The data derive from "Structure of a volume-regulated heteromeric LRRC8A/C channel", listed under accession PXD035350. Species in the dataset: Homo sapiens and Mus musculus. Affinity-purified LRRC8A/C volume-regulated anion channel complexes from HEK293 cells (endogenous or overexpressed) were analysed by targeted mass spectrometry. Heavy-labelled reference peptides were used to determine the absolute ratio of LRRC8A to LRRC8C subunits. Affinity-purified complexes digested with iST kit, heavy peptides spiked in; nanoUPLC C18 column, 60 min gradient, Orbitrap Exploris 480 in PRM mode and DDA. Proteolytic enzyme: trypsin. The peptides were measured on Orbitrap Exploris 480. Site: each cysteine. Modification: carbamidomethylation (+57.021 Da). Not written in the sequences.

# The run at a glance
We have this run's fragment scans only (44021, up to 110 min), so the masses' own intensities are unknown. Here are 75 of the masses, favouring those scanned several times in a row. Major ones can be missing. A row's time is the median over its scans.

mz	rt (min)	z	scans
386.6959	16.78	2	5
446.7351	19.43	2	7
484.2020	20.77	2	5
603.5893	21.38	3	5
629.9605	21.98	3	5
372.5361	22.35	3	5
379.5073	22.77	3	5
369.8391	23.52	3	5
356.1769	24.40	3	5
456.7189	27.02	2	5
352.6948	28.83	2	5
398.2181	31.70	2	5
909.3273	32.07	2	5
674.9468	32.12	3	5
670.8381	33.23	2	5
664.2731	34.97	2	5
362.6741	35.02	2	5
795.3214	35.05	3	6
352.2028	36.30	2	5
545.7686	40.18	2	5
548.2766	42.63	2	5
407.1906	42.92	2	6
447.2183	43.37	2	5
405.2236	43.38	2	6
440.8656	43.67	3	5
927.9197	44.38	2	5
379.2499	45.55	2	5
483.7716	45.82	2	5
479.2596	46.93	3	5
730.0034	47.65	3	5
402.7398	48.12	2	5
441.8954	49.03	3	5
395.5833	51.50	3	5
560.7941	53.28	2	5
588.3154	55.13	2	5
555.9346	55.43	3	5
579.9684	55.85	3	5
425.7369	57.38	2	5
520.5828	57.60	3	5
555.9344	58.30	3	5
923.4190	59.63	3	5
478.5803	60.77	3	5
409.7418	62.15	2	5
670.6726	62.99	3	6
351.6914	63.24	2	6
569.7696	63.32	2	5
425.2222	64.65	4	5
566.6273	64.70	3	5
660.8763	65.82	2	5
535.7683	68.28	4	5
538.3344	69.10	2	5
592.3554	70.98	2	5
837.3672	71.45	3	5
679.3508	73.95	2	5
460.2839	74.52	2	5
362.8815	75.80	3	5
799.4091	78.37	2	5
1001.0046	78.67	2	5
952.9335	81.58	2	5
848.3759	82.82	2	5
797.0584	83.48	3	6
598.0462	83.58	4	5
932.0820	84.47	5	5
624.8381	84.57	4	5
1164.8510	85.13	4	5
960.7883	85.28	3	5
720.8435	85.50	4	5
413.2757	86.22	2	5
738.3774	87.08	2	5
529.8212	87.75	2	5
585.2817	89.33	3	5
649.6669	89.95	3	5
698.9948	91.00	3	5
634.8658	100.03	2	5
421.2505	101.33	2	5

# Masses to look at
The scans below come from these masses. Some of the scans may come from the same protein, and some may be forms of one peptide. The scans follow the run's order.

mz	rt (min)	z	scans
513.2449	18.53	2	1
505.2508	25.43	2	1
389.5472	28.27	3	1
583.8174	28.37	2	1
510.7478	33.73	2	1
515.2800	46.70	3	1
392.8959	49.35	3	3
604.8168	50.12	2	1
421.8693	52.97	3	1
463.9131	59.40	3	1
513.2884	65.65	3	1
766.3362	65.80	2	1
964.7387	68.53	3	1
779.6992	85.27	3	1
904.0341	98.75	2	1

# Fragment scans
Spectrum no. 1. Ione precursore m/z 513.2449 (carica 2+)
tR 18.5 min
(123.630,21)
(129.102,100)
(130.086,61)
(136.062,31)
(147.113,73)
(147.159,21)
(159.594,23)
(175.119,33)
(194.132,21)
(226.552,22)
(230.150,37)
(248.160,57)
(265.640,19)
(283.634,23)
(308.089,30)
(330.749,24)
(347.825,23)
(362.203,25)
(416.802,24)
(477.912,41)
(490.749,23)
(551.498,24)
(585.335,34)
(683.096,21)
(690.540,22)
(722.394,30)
Matched peaks: -
Likeliest peptide: no peptide assigned

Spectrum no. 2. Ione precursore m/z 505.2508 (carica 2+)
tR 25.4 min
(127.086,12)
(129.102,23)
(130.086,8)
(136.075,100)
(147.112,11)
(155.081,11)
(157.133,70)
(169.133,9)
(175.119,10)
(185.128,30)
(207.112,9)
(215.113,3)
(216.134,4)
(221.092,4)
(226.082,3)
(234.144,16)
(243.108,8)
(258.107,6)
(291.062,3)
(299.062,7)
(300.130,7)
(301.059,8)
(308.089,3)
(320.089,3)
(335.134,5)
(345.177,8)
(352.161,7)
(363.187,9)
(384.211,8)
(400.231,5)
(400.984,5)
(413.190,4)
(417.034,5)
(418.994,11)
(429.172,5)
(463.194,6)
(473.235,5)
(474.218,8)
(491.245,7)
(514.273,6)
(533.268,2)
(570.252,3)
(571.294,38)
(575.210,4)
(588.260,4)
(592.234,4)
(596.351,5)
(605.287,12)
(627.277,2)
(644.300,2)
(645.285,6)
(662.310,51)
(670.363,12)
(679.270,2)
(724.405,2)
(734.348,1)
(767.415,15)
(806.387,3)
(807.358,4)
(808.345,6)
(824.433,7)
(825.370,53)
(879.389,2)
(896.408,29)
Matched peaks: y(1) +K at 147.112; y(2) +S at 234.144; y(3) +E at 363.187; y(4) +Q at 491.245; y(5) +N at 605.287; y(6) +G at 662.310; y(7) +Y at 825.370; y(7)++ at 413.190; y(8) +A at 896.408; b(2) +LA at 185.128; y(1)-H2O at 129.102; y(1)-NH3 at 130.086; y(2)-H2O at 216.134; y(3)-H2O at 345.177; y(4)-H2O at 473.235; y(4)-NH3 at 474.218; y(5)-NH3 at 588.260; y(6)-H2O at 644.300; y(6)-NH3 at 645.285; y(7)-H2O at 807.358; y(7)-NH3 at 808.345; y(8)-NH3 at 879.389; a(2) at 157.133; int(NQ-CO) at 215.113; int(YG) at 221.092; int(NQ) at 243.108; int(QE) at 258.107; int(GNQ) at 300.130; int(YGN) at 335.134; int(GNQE) at 429.172; int(YGNQ) at 463.194; imm(Y) at 136.075
Likeliest peptide: LAYGNQESK, firm
Source protein: Junction plakoglobin (JUP, P14923) (or a close relative)

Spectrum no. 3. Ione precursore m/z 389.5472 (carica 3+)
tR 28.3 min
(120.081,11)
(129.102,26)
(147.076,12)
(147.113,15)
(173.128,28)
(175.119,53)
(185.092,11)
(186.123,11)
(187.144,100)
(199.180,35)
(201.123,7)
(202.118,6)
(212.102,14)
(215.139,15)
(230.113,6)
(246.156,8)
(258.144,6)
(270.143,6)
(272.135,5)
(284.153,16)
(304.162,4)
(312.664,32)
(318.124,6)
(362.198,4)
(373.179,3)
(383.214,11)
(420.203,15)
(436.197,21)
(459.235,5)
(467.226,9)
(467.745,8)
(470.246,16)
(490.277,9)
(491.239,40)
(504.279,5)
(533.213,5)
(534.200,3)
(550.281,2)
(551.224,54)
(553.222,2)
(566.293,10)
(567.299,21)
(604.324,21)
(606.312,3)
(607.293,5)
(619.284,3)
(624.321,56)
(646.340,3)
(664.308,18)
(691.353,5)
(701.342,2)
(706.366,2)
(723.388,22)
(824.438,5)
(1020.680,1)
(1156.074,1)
Matched peaks: y(1) +R at 175.119; y(2) +A at 246.156; y(3) +H at 383.214; y(4) +S at 470.246; y(5) +P at 567.299; y(5)++ at 284.153; y(6) +G at 624.321; y(6)++ at 312.664; y(7) +V at 723.388; y(7)++ at 362.198; y(8) +T at 824.438; b(2) +TL at 215.139; y(6)-H2O at 606.312; y(6)-NH3 at 607.293; y(7)-NH3 at 706.366; y(9)-H2O++ at 467.745; a(2) at 187.144; int(TV-CO) at 173.128; int(PS) at 185.092; int(TV) at 201.123; int(QT-CO) at 202.118; int(QT-H2O) at 212.102; int(QT) at 230.113; int(TVG) at 258.144
Likeliest peptide: TLQTVGPSHAR, firm
Source protein: Ribonuclease 3 (DROSHA, Q9NRR4)

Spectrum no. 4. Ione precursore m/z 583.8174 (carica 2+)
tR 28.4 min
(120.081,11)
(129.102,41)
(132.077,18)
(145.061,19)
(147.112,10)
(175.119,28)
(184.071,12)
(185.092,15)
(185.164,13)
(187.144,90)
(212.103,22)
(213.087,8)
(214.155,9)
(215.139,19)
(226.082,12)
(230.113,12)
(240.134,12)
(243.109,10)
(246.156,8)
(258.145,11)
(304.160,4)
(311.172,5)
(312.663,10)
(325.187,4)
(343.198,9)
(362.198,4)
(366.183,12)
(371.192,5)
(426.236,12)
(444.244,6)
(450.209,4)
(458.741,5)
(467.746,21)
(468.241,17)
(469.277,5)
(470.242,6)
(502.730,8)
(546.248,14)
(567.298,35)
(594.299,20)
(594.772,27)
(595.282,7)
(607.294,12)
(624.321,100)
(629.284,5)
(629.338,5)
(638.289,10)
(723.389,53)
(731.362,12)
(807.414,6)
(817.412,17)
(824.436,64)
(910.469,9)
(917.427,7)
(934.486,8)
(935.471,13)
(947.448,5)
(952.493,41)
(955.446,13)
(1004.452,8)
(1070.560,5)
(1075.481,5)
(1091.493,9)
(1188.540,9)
Same neutral mass as scan 3, at another charge and at about the same time. The peaks in common include that scan's y(2), y(4), y(5), y(6), y(6)++, y(7), y(7)++ and y(8).
Matched peaks: y(1) +R at 175.119; y(2) +A at 246.156; y(4) +SH at 470.242; y(5) +P at 567.298; y(6) +G at 624.321; y(6)++ at 312.663; y(7) +V at 723.389; y(7)++ at 362.198; y(8) +T at 824.436; y(9) +Q at 952.493; b(2) +TL at 215.139; b(3) +Q at 343.198; b(4) +T at 444.244; y(6)-NH3 at 607.294; y(8)-NH3 at 807.414; y(9)-H2O at 934.486; y(9)-NH3 at 935.471; y(9)-H2O++ at 467.746; y(9)-NH3++ at 468.241; b(3)-H2O at 325.187; b(4)-H2O at 426.236; a(2) at 187.144; int(PS) at 185.092; int(QT-H2O) at 212.103; int(QT) at 230.113; int(TVG-H2O) at 240.134; int(TVG) at 258.145
Likeliest peptide: TLQTVGPSHAR, firm
Source protein: Ribonuclease 3 (DROSHA, Q9NRR4)

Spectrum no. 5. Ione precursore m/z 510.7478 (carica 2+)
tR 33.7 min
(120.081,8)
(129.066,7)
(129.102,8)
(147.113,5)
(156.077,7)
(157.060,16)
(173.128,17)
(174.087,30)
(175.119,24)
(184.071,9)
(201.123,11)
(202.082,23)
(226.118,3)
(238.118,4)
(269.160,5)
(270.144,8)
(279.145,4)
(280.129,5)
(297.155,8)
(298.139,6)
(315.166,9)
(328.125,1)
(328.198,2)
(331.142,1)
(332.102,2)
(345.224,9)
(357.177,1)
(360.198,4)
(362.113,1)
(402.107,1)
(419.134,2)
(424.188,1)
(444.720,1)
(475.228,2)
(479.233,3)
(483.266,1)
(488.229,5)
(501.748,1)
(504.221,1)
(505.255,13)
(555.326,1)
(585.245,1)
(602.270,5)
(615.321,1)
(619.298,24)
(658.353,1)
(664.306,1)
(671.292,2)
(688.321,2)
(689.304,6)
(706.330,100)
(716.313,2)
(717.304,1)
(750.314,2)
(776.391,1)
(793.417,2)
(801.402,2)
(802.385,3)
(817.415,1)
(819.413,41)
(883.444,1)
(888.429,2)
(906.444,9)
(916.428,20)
Matched peaks: y(1) +R at 175.119; y(3) +GI at 345.224; y(4) +C at 505.255; y(5) +N at 619.298; y(6) +S at 706.330; y(7) +L at 819.413; y(8) +S at 906.444; b(2) +NS at 202.082; b(3) +L at 315.166; y(3)-NH3 at 328.198; y(4)-NH3 at 488.229; y(5)-NH3 at 602.270; y(6)-H2O at 688.321; y(6)-NH3 at 689.304; y(7)-H2O at 801.402; y(7)-NH3 at 802.385; y(8)-H2O at 888.429; y(8)-H2O++ at 444.720; b(2)-H2O at 184.071; b(3)-H2O at 297.155; b(3)-NH3 at 298.139; a(2) at 174.087; p-H2O++ at 501.748; int(SL-CO) at 173.128; int(SL) at 201.123; int(CGI) at 331.142; int(NCG) at 332.102; int(SNC) at 362.113; int(SNCG) at 419.134
Likeliest peptide: NSLSNCGIR, firm
Source protein: Ribonuclease 3 (DROSHA, Q9NRR4)

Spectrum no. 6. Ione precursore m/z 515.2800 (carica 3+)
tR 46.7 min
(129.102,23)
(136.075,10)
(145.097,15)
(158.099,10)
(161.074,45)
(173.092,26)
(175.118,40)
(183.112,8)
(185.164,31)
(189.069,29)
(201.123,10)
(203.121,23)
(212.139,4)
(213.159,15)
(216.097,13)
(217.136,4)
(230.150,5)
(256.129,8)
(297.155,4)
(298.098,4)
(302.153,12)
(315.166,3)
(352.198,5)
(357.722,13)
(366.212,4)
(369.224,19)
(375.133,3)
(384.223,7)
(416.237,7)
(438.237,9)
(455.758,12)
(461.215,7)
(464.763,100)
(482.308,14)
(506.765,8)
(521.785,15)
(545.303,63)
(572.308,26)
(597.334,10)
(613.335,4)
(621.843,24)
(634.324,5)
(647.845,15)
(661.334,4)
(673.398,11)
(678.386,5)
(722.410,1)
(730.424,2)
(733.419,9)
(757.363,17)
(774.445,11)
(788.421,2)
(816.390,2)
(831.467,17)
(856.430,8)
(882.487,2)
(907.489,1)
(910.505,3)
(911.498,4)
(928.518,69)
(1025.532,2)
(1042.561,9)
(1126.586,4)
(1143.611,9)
Matched peaks: y(1) +R at 175.118; y(5) at 545.303; y(6) +K at 673.398; y(7) +T at 774.445; y(8) +G at 831.467; y(8)++ at 416.237; y(9) +P at 928.518; y(9)++ at 464.763; y(10) +N at 1042.561; y(10)++ at 521.785; y(11) +T at 1143.611; y(11)++ at 572.308; y(12)++ +V at 621.843; y(13)++ +I at 678.386; b(2) +GM at 189.069; b(3) +I at 302.153; y(9)-H2O at 910.505; y(9)-NH3 at 911.498; y(9)-H2O++ at 455.758; y(10)-NH3 at 1025.532; y(11)-NH3 at 1126.586; y(12)-NH3++ at 613.335; a(2) at 161.074; int(VT-H2O) at 183.112; int(IV-CO) at 185.164; int(VT) at 201.123; int(TK-H2O) at 212.139; int(IV) at 213.159; int(TN) at 216.097; int(TK) at 230.150; int(PGT) at 256.129; int(VTN-H2O) at 297.155; int(VTN) at 315.166; int(PGTK) at 384.223
Likeliest peptide: GMIVTNPGTKPSSVR, firm
Source protein: Ribonuclease 3 (DROSHA, Q9NRR4)
Likely co-fragmented peptide: TAVCDIPPR/2 at m/z 514.76, with b(2) at 173.092; y(3) at 369.224; y(4) at 482.308; y(5) at 597.334; y(6) at 757.363; y(7) at 856.430

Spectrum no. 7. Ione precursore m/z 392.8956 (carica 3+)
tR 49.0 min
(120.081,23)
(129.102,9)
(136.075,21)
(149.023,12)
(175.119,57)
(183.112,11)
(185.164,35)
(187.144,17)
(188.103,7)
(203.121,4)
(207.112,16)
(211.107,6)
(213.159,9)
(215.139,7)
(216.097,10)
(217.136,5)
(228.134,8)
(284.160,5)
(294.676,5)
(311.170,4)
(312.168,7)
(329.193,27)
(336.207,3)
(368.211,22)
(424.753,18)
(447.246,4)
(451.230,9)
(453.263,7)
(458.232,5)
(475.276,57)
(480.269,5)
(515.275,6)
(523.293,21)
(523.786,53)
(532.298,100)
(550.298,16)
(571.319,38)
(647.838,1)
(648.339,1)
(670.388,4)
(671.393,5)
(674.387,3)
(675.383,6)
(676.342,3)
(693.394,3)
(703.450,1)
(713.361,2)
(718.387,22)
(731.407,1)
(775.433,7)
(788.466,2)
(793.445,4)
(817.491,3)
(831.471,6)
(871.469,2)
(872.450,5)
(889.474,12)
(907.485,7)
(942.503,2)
Matched peaks: y(6) at 674.387; y(8)++ +FK at 475.276; y(9)++ +N at 532.298; b(2) +LN at 228.134; b(7) at 831.471; b(8)++ +Q at 480.269; y(1)-H2O at 129.102; y(9)-H2O++ at 523.293; y(9)-NH3++ at 523.786; b(2)-NH3 at 211.107; b(8)-NH3 at 942.503; imm(F) at 120.081
Likeliest peptide: LNFKEKAQAK, tentative
Source protein: Microtubule-associated protein 4 (MAP4, P27816), if the peptide is right

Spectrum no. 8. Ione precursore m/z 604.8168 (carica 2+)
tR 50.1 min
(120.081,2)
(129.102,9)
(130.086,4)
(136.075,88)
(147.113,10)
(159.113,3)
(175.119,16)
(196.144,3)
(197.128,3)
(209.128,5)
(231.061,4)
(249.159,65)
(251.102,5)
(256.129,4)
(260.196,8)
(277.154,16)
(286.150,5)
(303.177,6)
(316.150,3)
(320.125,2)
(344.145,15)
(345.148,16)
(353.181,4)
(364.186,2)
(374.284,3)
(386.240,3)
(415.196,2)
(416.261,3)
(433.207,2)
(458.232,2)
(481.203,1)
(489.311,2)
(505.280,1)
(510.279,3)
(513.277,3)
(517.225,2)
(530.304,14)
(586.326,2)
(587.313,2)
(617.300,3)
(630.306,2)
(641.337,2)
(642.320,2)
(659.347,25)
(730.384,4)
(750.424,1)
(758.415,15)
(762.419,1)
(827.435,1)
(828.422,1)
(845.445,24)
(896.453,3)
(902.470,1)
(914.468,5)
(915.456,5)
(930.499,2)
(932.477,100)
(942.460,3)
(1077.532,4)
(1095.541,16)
Matched peaks: y(1) +R at 175.119; y(2) +Q at 303.177; y(3) +I at 416.261; y(4) +N at 530.304; y(5) +E at 659.347; y(6) +V at 758.415; y(7) +S at 845.445; y(8) +S at 932.477; y(9) +Y at 1095.541; b(2) +LY at 277.154; b(3) +S at 364.186; y(2)-NH3 at 286.150; y(4)-NH3 at 513.277; y(5)-H2O at 641.337; y(5)-NH3 at 642.320; y(7)-H2O at 827.435; y(7)-NH3 at 828.422; y(8)-H2O at 914.468; y(8)-NH3 at 915.456; y(8)-NH3++ at 458.232; y(9)-H2O at 1077.532; b(4)-H2O at 433.207; a(2) at 249.159; int(YS) at 251.102; int(SVE) at 316.150; imm(Y) at 136.075
Likeliest peptide: LYSSVENIQR, firm
Source protein: Junction plakoglobin (JUP, P14923)

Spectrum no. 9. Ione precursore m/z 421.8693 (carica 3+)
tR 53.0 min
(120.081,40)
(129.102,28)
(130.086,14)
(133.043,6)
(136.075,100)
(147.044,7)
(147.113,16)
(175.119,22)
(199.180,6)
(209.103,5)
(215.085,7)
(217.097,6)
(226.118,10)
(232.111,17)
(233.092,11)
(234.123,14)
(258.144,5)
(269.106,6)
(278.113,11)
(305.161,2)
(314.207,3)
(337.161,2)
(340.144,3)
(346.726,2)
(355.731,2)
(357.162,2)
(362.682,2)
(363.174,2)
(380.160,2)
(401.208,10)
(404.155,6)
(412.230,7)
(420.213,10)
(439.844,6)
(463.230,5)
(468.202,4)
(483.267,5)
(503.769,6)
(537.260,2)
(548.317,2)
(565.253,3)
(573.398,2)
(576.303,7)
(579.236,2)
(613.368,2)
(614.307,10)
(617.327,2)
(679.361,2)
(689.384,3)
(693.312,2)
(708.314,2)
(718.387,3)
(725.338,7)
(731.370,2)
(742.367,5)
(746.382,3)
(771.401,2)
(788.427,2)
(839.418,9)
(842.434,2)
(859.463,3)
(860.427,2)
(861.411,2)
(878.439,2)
Matched peaks: y(1) +K at 147.113; y(3) +HQ at 412.230; y(4) +A at 483.267; y(5) +M at 614.307; y(6) +Q at 742.367; y(7) +P at 839.418; y(7)++ at 420.213; b(2) +YN at 278.113; y(1)-H2O at 129.102; y(1)-NH3 at 130.086; y(2)-NH3 at 258.144; y(6)-NH3 at 725.338; y(6)-NH3++ at 363.174; int(AH) at 209.103; int(PQ) at 226.118; int(AHQ) at 337.161; int(MAH) at 340.144; int(QMAH) at 468.202; int(PQMAH) at 565.253; int(PQMAHQ) at 693.312; imm(F) at 120.081; imm(Y) at 136.075
Likeliest peptide: YNFPQMAHQK, firm
Source protein: Ribonuclease 3 (DROSHA, Q9NRR4)

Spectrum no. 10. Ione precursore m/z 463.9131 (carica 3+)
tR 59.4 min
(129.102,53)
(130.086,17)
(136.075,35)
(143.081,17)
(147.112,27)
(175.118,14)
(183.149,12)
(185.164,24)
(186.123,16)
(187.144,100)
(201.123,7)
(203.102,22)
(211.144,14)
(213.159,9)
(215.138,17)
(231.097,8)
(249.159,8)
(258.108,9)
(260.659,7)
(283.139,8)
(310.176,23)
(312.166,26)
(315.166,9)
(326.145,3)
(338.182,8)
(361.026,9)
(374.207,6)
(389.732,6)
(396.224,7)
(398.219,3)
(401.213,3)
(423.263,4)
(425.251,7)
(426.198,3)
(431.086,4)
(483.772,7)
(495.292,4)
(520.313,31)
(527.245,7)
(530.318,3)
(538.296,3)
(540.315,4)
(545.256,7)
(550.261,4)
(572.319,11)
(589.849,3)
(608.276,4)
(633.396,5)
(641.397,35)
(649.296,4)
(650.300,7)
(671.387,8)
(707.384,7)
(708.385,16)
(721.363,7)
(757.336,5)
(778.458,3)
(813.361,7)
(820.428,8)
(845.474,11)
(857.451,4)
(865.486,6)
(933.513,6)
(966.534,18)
Matched peaks: y(1) +K at 147.112; y(2) +Y at 310.176; y(3) +L at 423.263; y(4) +P at 520.313; y(4)++ at 260.659; y(5) +I at 633.396; y(7) +PD at 845.474; b(2) +TE at 231.097; b(5) +GKE at 545.256; b(7) +PD at 757.336; y(1)-H2O at 129.102; y(1)-NH3 at 130.086; b(5)-H2O at 527.245; a(2) at 203.102; int(EGK) at 315.166; int(PLY) at 374.207; imm(Y) at 136.075
Likeliest peptide: TEGKEPDIPLYK, firm
Source protein: Ribonuclease 3 (DROSHA, Q9NRR4)

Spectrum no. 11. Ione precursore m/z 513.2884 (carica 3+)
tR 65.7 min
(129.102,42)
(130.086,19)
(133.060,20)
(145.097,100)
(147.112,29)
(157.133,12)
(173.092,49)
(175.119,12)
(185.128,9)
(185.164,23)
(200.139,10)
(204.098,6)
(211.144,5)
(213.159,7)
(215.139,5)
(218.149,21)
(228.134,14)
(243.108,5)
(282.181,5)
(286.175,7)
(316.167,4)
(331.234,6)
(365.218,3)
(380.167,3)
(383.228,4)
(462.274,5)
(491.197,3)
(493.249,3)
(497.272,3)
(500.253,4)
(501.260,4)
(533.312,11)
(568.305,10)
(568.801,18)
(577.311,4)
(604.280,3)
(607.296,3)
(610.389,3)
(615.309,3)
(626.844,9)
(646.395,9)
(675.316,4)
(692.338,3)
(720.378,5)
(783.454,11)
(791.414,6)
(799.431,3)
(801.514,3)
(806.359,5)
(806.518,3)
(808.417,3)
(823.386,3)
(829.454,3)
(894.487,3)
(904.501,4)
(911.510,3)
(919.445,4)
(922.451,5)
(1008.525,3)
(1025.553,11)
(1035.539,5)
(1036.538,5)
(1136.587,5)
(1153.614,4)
Matched peaks: y(1) +K at 147.112; y(2) +A at 218.149; y(3) +L at 331.234; y(4) +M at 462.274; y(5) +A at 533.312; y(6) +L at 646.395; y(7) +H at 783.454; y(8) +Q at 911.510; y(9) +N at 1025.553; y(10) +Q at 1153.614; y(10)++ at 577.311; y(11)++ +V at 626.844; b(2) +TA at 173.092; b(3) +I at 286.175; y(1)-H2O at 129.102; y(1)-NH3 at 130.086; y(2)-H2O at 200.139; y(8)-NH3 at 894.487; y(9)-NH3 at 1008.525; y(10)-NH3 at 1136.587; y(10)-NH3++ at 568.801; a(2) at 145.097; int(AI-CO) at 157.133; int(AI) at 185.128; int(IV-CO) at 185.164; int(IV) at 213.159; int(VQ) at 228.134; int(QN) at 243.108; int(LAM) at 316.167; int(NQH) at 380.167; int(NQHL) at 493.249
Likeliest peptide: TAIVQNQHLAMLAK, firm
Source protein: Ribonuclease 3 (DROSHA, Q9NRR4)

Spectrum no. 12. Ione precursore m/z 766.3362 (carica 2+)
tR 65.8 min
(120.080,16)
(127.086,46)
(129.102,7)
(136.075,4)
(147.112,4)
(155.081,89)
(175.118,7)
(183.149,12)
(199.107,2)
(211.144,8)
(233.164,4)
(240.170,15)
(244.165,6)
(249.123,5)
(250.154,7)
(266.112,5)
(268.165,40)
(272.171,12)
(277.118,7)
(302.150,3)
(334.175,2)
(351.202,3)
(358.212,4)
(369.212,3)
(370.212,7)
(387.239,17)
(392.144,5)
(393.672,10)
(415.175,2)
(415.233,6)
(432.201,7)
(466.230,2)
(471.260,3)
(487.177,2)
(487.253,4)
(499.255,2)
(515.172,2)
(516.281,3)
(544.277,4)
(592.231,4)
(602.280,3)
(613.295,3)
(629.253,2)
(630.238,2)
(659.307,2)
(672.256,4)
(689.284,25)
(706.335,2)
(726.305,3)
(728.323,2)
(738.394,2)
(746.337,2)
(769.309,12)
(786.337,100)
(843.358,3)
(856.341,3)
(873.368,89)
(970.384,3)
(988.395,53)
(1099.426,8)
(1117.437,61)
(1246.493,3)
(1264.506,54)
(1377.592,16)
Matched peaks: y(1) +R at 175.118; y(2) +P at 272.171; y(3) +C at 432.201; y(4) +C at 592.231; y(5) +P at 689.284; y(6) +P at 786.337; y(6)++ at 393.672; y(7) +S at 873.368; y(8) +D at 988.395; y(9) +E at 1117.437; y(10) +F at 1264.506; y(11) +L at 1377.592; b(2) +GP at 155.081; b(3) +L at 268.165; b(4) +F at 415.233; b(5) +E at 544.277; b(6) +D at 659.307; b(7) +S at 746.337; y(3)-NH3 at 415.175; y(5)-NH3 at 672.256; y(6)-NH3 at 769.309; y(7)-NH3 at 856.341; y(8)-H2O at 970.384; y(9)-H2O at 1099.426; y(10)-H2O at 1246.493; b(3)-H2O at 250.154; b(7)-H2O at 728.323; a(2) at 127.086; a(3) at 240.170; a(4) at 387.239; a(5) at 516.281; int(PL-CO) at 183.149; int(PL) at 211.144; int(FE-CO) at 249.123; int(FE) at 277.118; int(PLF) at 358.212; int(FED) at 392.144; int(PLFE) at 487.253; int(PPCC) at 515.172; int(PLFED) at 602.280; imm(F) at 120.080
Likeliest peptide: GPLFEDSPPCCPR, firm
Source protein: Ribonuclease 3 (DROSHA, Q9NRR4)

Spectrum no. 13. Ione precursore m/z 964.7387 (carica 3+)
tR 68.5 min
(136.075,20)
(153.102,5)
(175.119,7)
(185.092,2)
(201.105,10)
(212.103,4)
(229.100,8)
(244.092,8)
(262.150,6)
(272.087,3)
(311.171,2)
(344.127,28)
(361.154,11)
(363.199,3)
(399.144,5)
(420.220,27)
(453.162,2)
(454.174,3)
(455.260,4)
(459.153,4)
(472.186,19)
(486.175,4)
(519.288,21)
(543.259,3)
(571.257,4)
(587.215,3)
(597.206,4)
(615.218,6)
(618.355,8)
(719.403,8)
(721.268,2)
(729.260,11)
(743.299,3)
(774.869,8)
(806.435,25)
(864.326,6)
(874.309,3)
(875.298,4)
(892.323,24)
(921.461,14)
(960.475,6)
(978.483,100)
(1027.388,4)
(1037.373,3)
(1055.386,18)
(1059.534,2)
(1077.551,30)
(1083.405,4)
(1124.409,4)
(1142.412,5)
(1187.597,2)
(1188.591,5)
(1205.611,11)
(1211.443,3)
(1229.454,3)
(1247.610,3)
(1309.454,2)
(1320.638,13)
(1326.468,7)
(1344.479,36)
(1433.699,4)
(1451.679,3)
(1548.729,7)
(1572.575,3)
Matched peaks: y(1) +R at 175.119; y(2) +S at 262.150; y(3) +T at 363.199; y(4) +G at 420.220; y(5) +V at 519.288; y(6) +V at 618.355; y(7) +T at 719.403; y(8) +S at 806.435; y(9) +D at 921.461; y(10) +G at 978.483; y(11) +V at 1077.551; y(12) +Q at 1205.611; y(13) +D at 1320.638; y(14) +M at 1451.679; y(15) +P at 1548.729; y(15)++ at 774.869; b(3) +CTH at 399.144; b(4) +S at 486.175; b(5) +E at 615.218; b(6) +N at 729.260; b(7) +Y at 892.323; b(8) +Y at 1055.386; b(9) +S at 1142.412; b(10) +S at 1229.454; b(11) +D at 1344.479; b(12)++ +P at 721.268; b(13) +M at 1572.575; y(10)-H2O at 960.475; y(11)-H2O at 1059.534; y(12)-H2O at 1187.597; y(12)-NH3 at 1188.591; b(5)-H2O at 597.206; b(7)-H2O at 874.309; b(7)-NH3 at 875.298; b(8)-H2O at 1037.373; b(9)-H2O at 1124.409; b(10)-H2O at 1211.443; b(11)-H2O at 1326.468; a(7) at 864.326; a(8) at 1027.388; int(PM-CO) at 201.105; int(PM) at 229.100; int(EN) at 244.092; int(DPM) at 344.127; int(YSSD) at 453.162; int(DPMD) at 459.153; int(PMDQ) at 472.186; int(PMDQV) at 571.257; imm(Y) at 136.075
Likeliest peptide: CTHSENYYSSDPMDQVGDSTVVGTSR, firm
Source protein: Ribonuclease 3 (DROSHA, Q9NRR4)

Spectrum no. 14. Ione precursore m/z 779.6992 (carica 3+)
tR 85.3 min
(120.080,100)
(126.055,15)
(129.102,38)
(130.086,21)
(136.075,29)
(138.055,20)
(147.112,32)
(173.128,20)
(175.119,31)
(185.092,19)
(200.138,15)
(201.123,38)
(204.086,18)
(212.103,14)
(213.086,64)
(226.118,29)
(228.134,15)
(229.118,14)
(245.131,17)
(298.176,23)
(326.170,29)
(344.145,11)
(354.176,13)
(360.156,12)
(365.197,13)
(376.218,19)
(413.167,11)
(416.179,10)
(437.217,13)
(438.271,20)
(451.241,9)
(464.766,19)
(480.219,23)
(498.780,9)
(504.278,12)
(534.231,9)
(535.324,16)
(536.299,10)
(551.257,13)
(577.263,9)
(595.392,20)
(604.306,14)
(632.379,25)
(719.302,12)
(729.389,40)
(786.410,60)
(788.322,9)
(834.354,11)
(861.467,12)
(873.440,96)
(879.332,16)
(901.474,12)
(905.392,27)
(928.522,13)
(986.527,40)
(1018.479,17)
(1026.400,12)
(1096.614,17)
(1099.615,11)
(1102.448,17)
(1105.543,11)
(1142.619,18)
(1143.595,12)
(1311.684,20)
Matched peaks: y(1) +K at 147.112; y(3) +TQ at 376.218; y(4) +Q at 504.278; y(6) +PQ at 729.389; y(6)++ at 365.197; y(7) +G at 786.410; y(8) +S at 873.440; y(9) +I at 986.527; y(10) +I at 1099.615; y(12) +PD at 1311.684; b(7) at 719.302; b(8) +C at 879.332; b(9) +F at 1026.400; y(1)-H2O at 129.102; y(1)-NH3 at 130.086; int(PDI) at 326.170; int(PQQ) at 354.176; int(FPD) at 360.156; int(SQEA) at 416.179; imm(F) at 120.080
Likeliest peptide: MTSQEAACFPDIISGPQQTQK, firm
Source protein: Lysine-specific histone demethylase 1A (KDM1A, O60341)

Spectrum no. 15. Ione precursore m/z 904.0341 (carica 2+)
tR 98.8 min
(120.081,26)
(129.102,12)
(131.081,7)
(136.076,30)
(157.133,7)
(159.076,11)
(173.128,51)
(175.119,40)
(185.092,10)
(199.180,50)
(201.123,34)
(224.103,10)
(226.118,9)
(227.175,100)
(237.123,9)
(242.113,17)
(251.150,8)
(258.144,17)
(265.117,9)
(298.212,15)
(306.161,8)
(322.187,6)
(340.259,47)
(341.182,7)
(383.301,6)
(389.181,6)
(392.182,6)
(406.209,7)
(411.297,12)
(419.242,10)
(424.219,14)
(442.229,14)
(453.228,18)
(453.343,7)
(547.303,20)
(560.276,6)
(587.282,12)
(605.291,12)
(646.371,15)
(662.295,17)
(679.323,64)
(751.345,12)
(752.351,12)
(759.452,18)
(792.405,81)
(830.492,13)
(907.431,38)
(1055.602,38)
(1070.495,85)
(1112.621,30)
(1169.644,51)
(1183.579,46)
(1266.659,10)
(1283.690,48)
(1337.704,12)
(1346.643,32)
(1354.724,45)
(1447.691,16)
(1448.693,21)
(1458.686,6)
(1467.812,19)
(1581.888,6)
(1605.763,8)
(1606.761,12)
Matched peaks: y(1) +R at 175.119; y(2) +M at 306.161; y(3) +I at 419.242; y(4) +Q at 547.303; y(5) +V at 646.371; y(6) +L at 759.452; y(7) +A at 830.492; y(9) +PQ at 1055.602; y(10) +G at 1112.621; y(11) +G at 1169.644; y(12) +N at 1283.690; y(13) +A at 1354.724; y(14) +L at 1467.812; b(2) +LI at 227.175; b(3) +I at 340.259; b(4) +L at 453.343; y(12)-NH3 at 1266.659; y(13)-NH3 at 1337.704; a(2) at 199.180; int(PQ) at 226.118; int(ILA) at 298.212; int(IILA) at 411.297
Likeliest peptide: LIILANGGPQALVQIMR, firm
Source protein: Junction plakoglobin (JUP, P14923)

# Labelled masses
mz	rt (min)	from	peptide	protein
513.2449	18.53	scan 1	unlabelled	-
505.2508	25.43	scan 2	LAYGNQESK	JUP (or a close relative)
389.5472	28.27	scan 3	TLQTVGPSHAR	DROSHA
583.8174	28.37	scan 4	TLQTVGPSHAR	DROSHA
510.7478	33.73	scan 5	NSLSNCGIR	DROSHA
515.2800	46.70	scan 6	GMIVTNPGTKPSSVR	DROSHA
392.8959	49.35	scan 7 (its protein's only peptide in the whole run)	LNFKEKAQAK (uncertain)	MAP4, if the peptide is right (rests on one peptide)
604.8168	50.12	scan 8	LYSSVENIQR	JUP
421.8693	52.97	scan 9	YNFPQMAHQK	DROSHA
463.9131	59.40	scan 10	TEGKEPDIPLYK	DROSHA
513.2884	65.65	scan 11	TAIVQNQHLAMLAK	DROSHA
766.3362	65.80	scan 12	GPLFEDSPPCCPR	DROSHA
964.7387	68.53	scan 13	CTHSENYYSSDPMDQVGDSTVVGTSR	DROSHA
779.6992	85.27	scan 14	MTSQEAACFPDIISGPQQTQK	KDM1A
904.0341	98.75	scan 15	LIILANGGPQALVQIMR	JUP

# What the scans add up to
- Scans 2, 8 and 15: 3 peptides of Junction plakoglobin (JUP, P14923). These scans cover residues 295-320 and 593-602 of its 745 residues. 1 of the peptides could also come from a close relative.
- Scans 3, 4, 5, 6, 9, 10, 11, 12 and 13: 8 peptides of Ribonuclease 3 (DROSHA, Q9NRR4). These scans cover residues 415-440, 666-678, 739-753, 915-923, 1001-1014, 1274-1296 and 1332-1341 of its 1374 residues.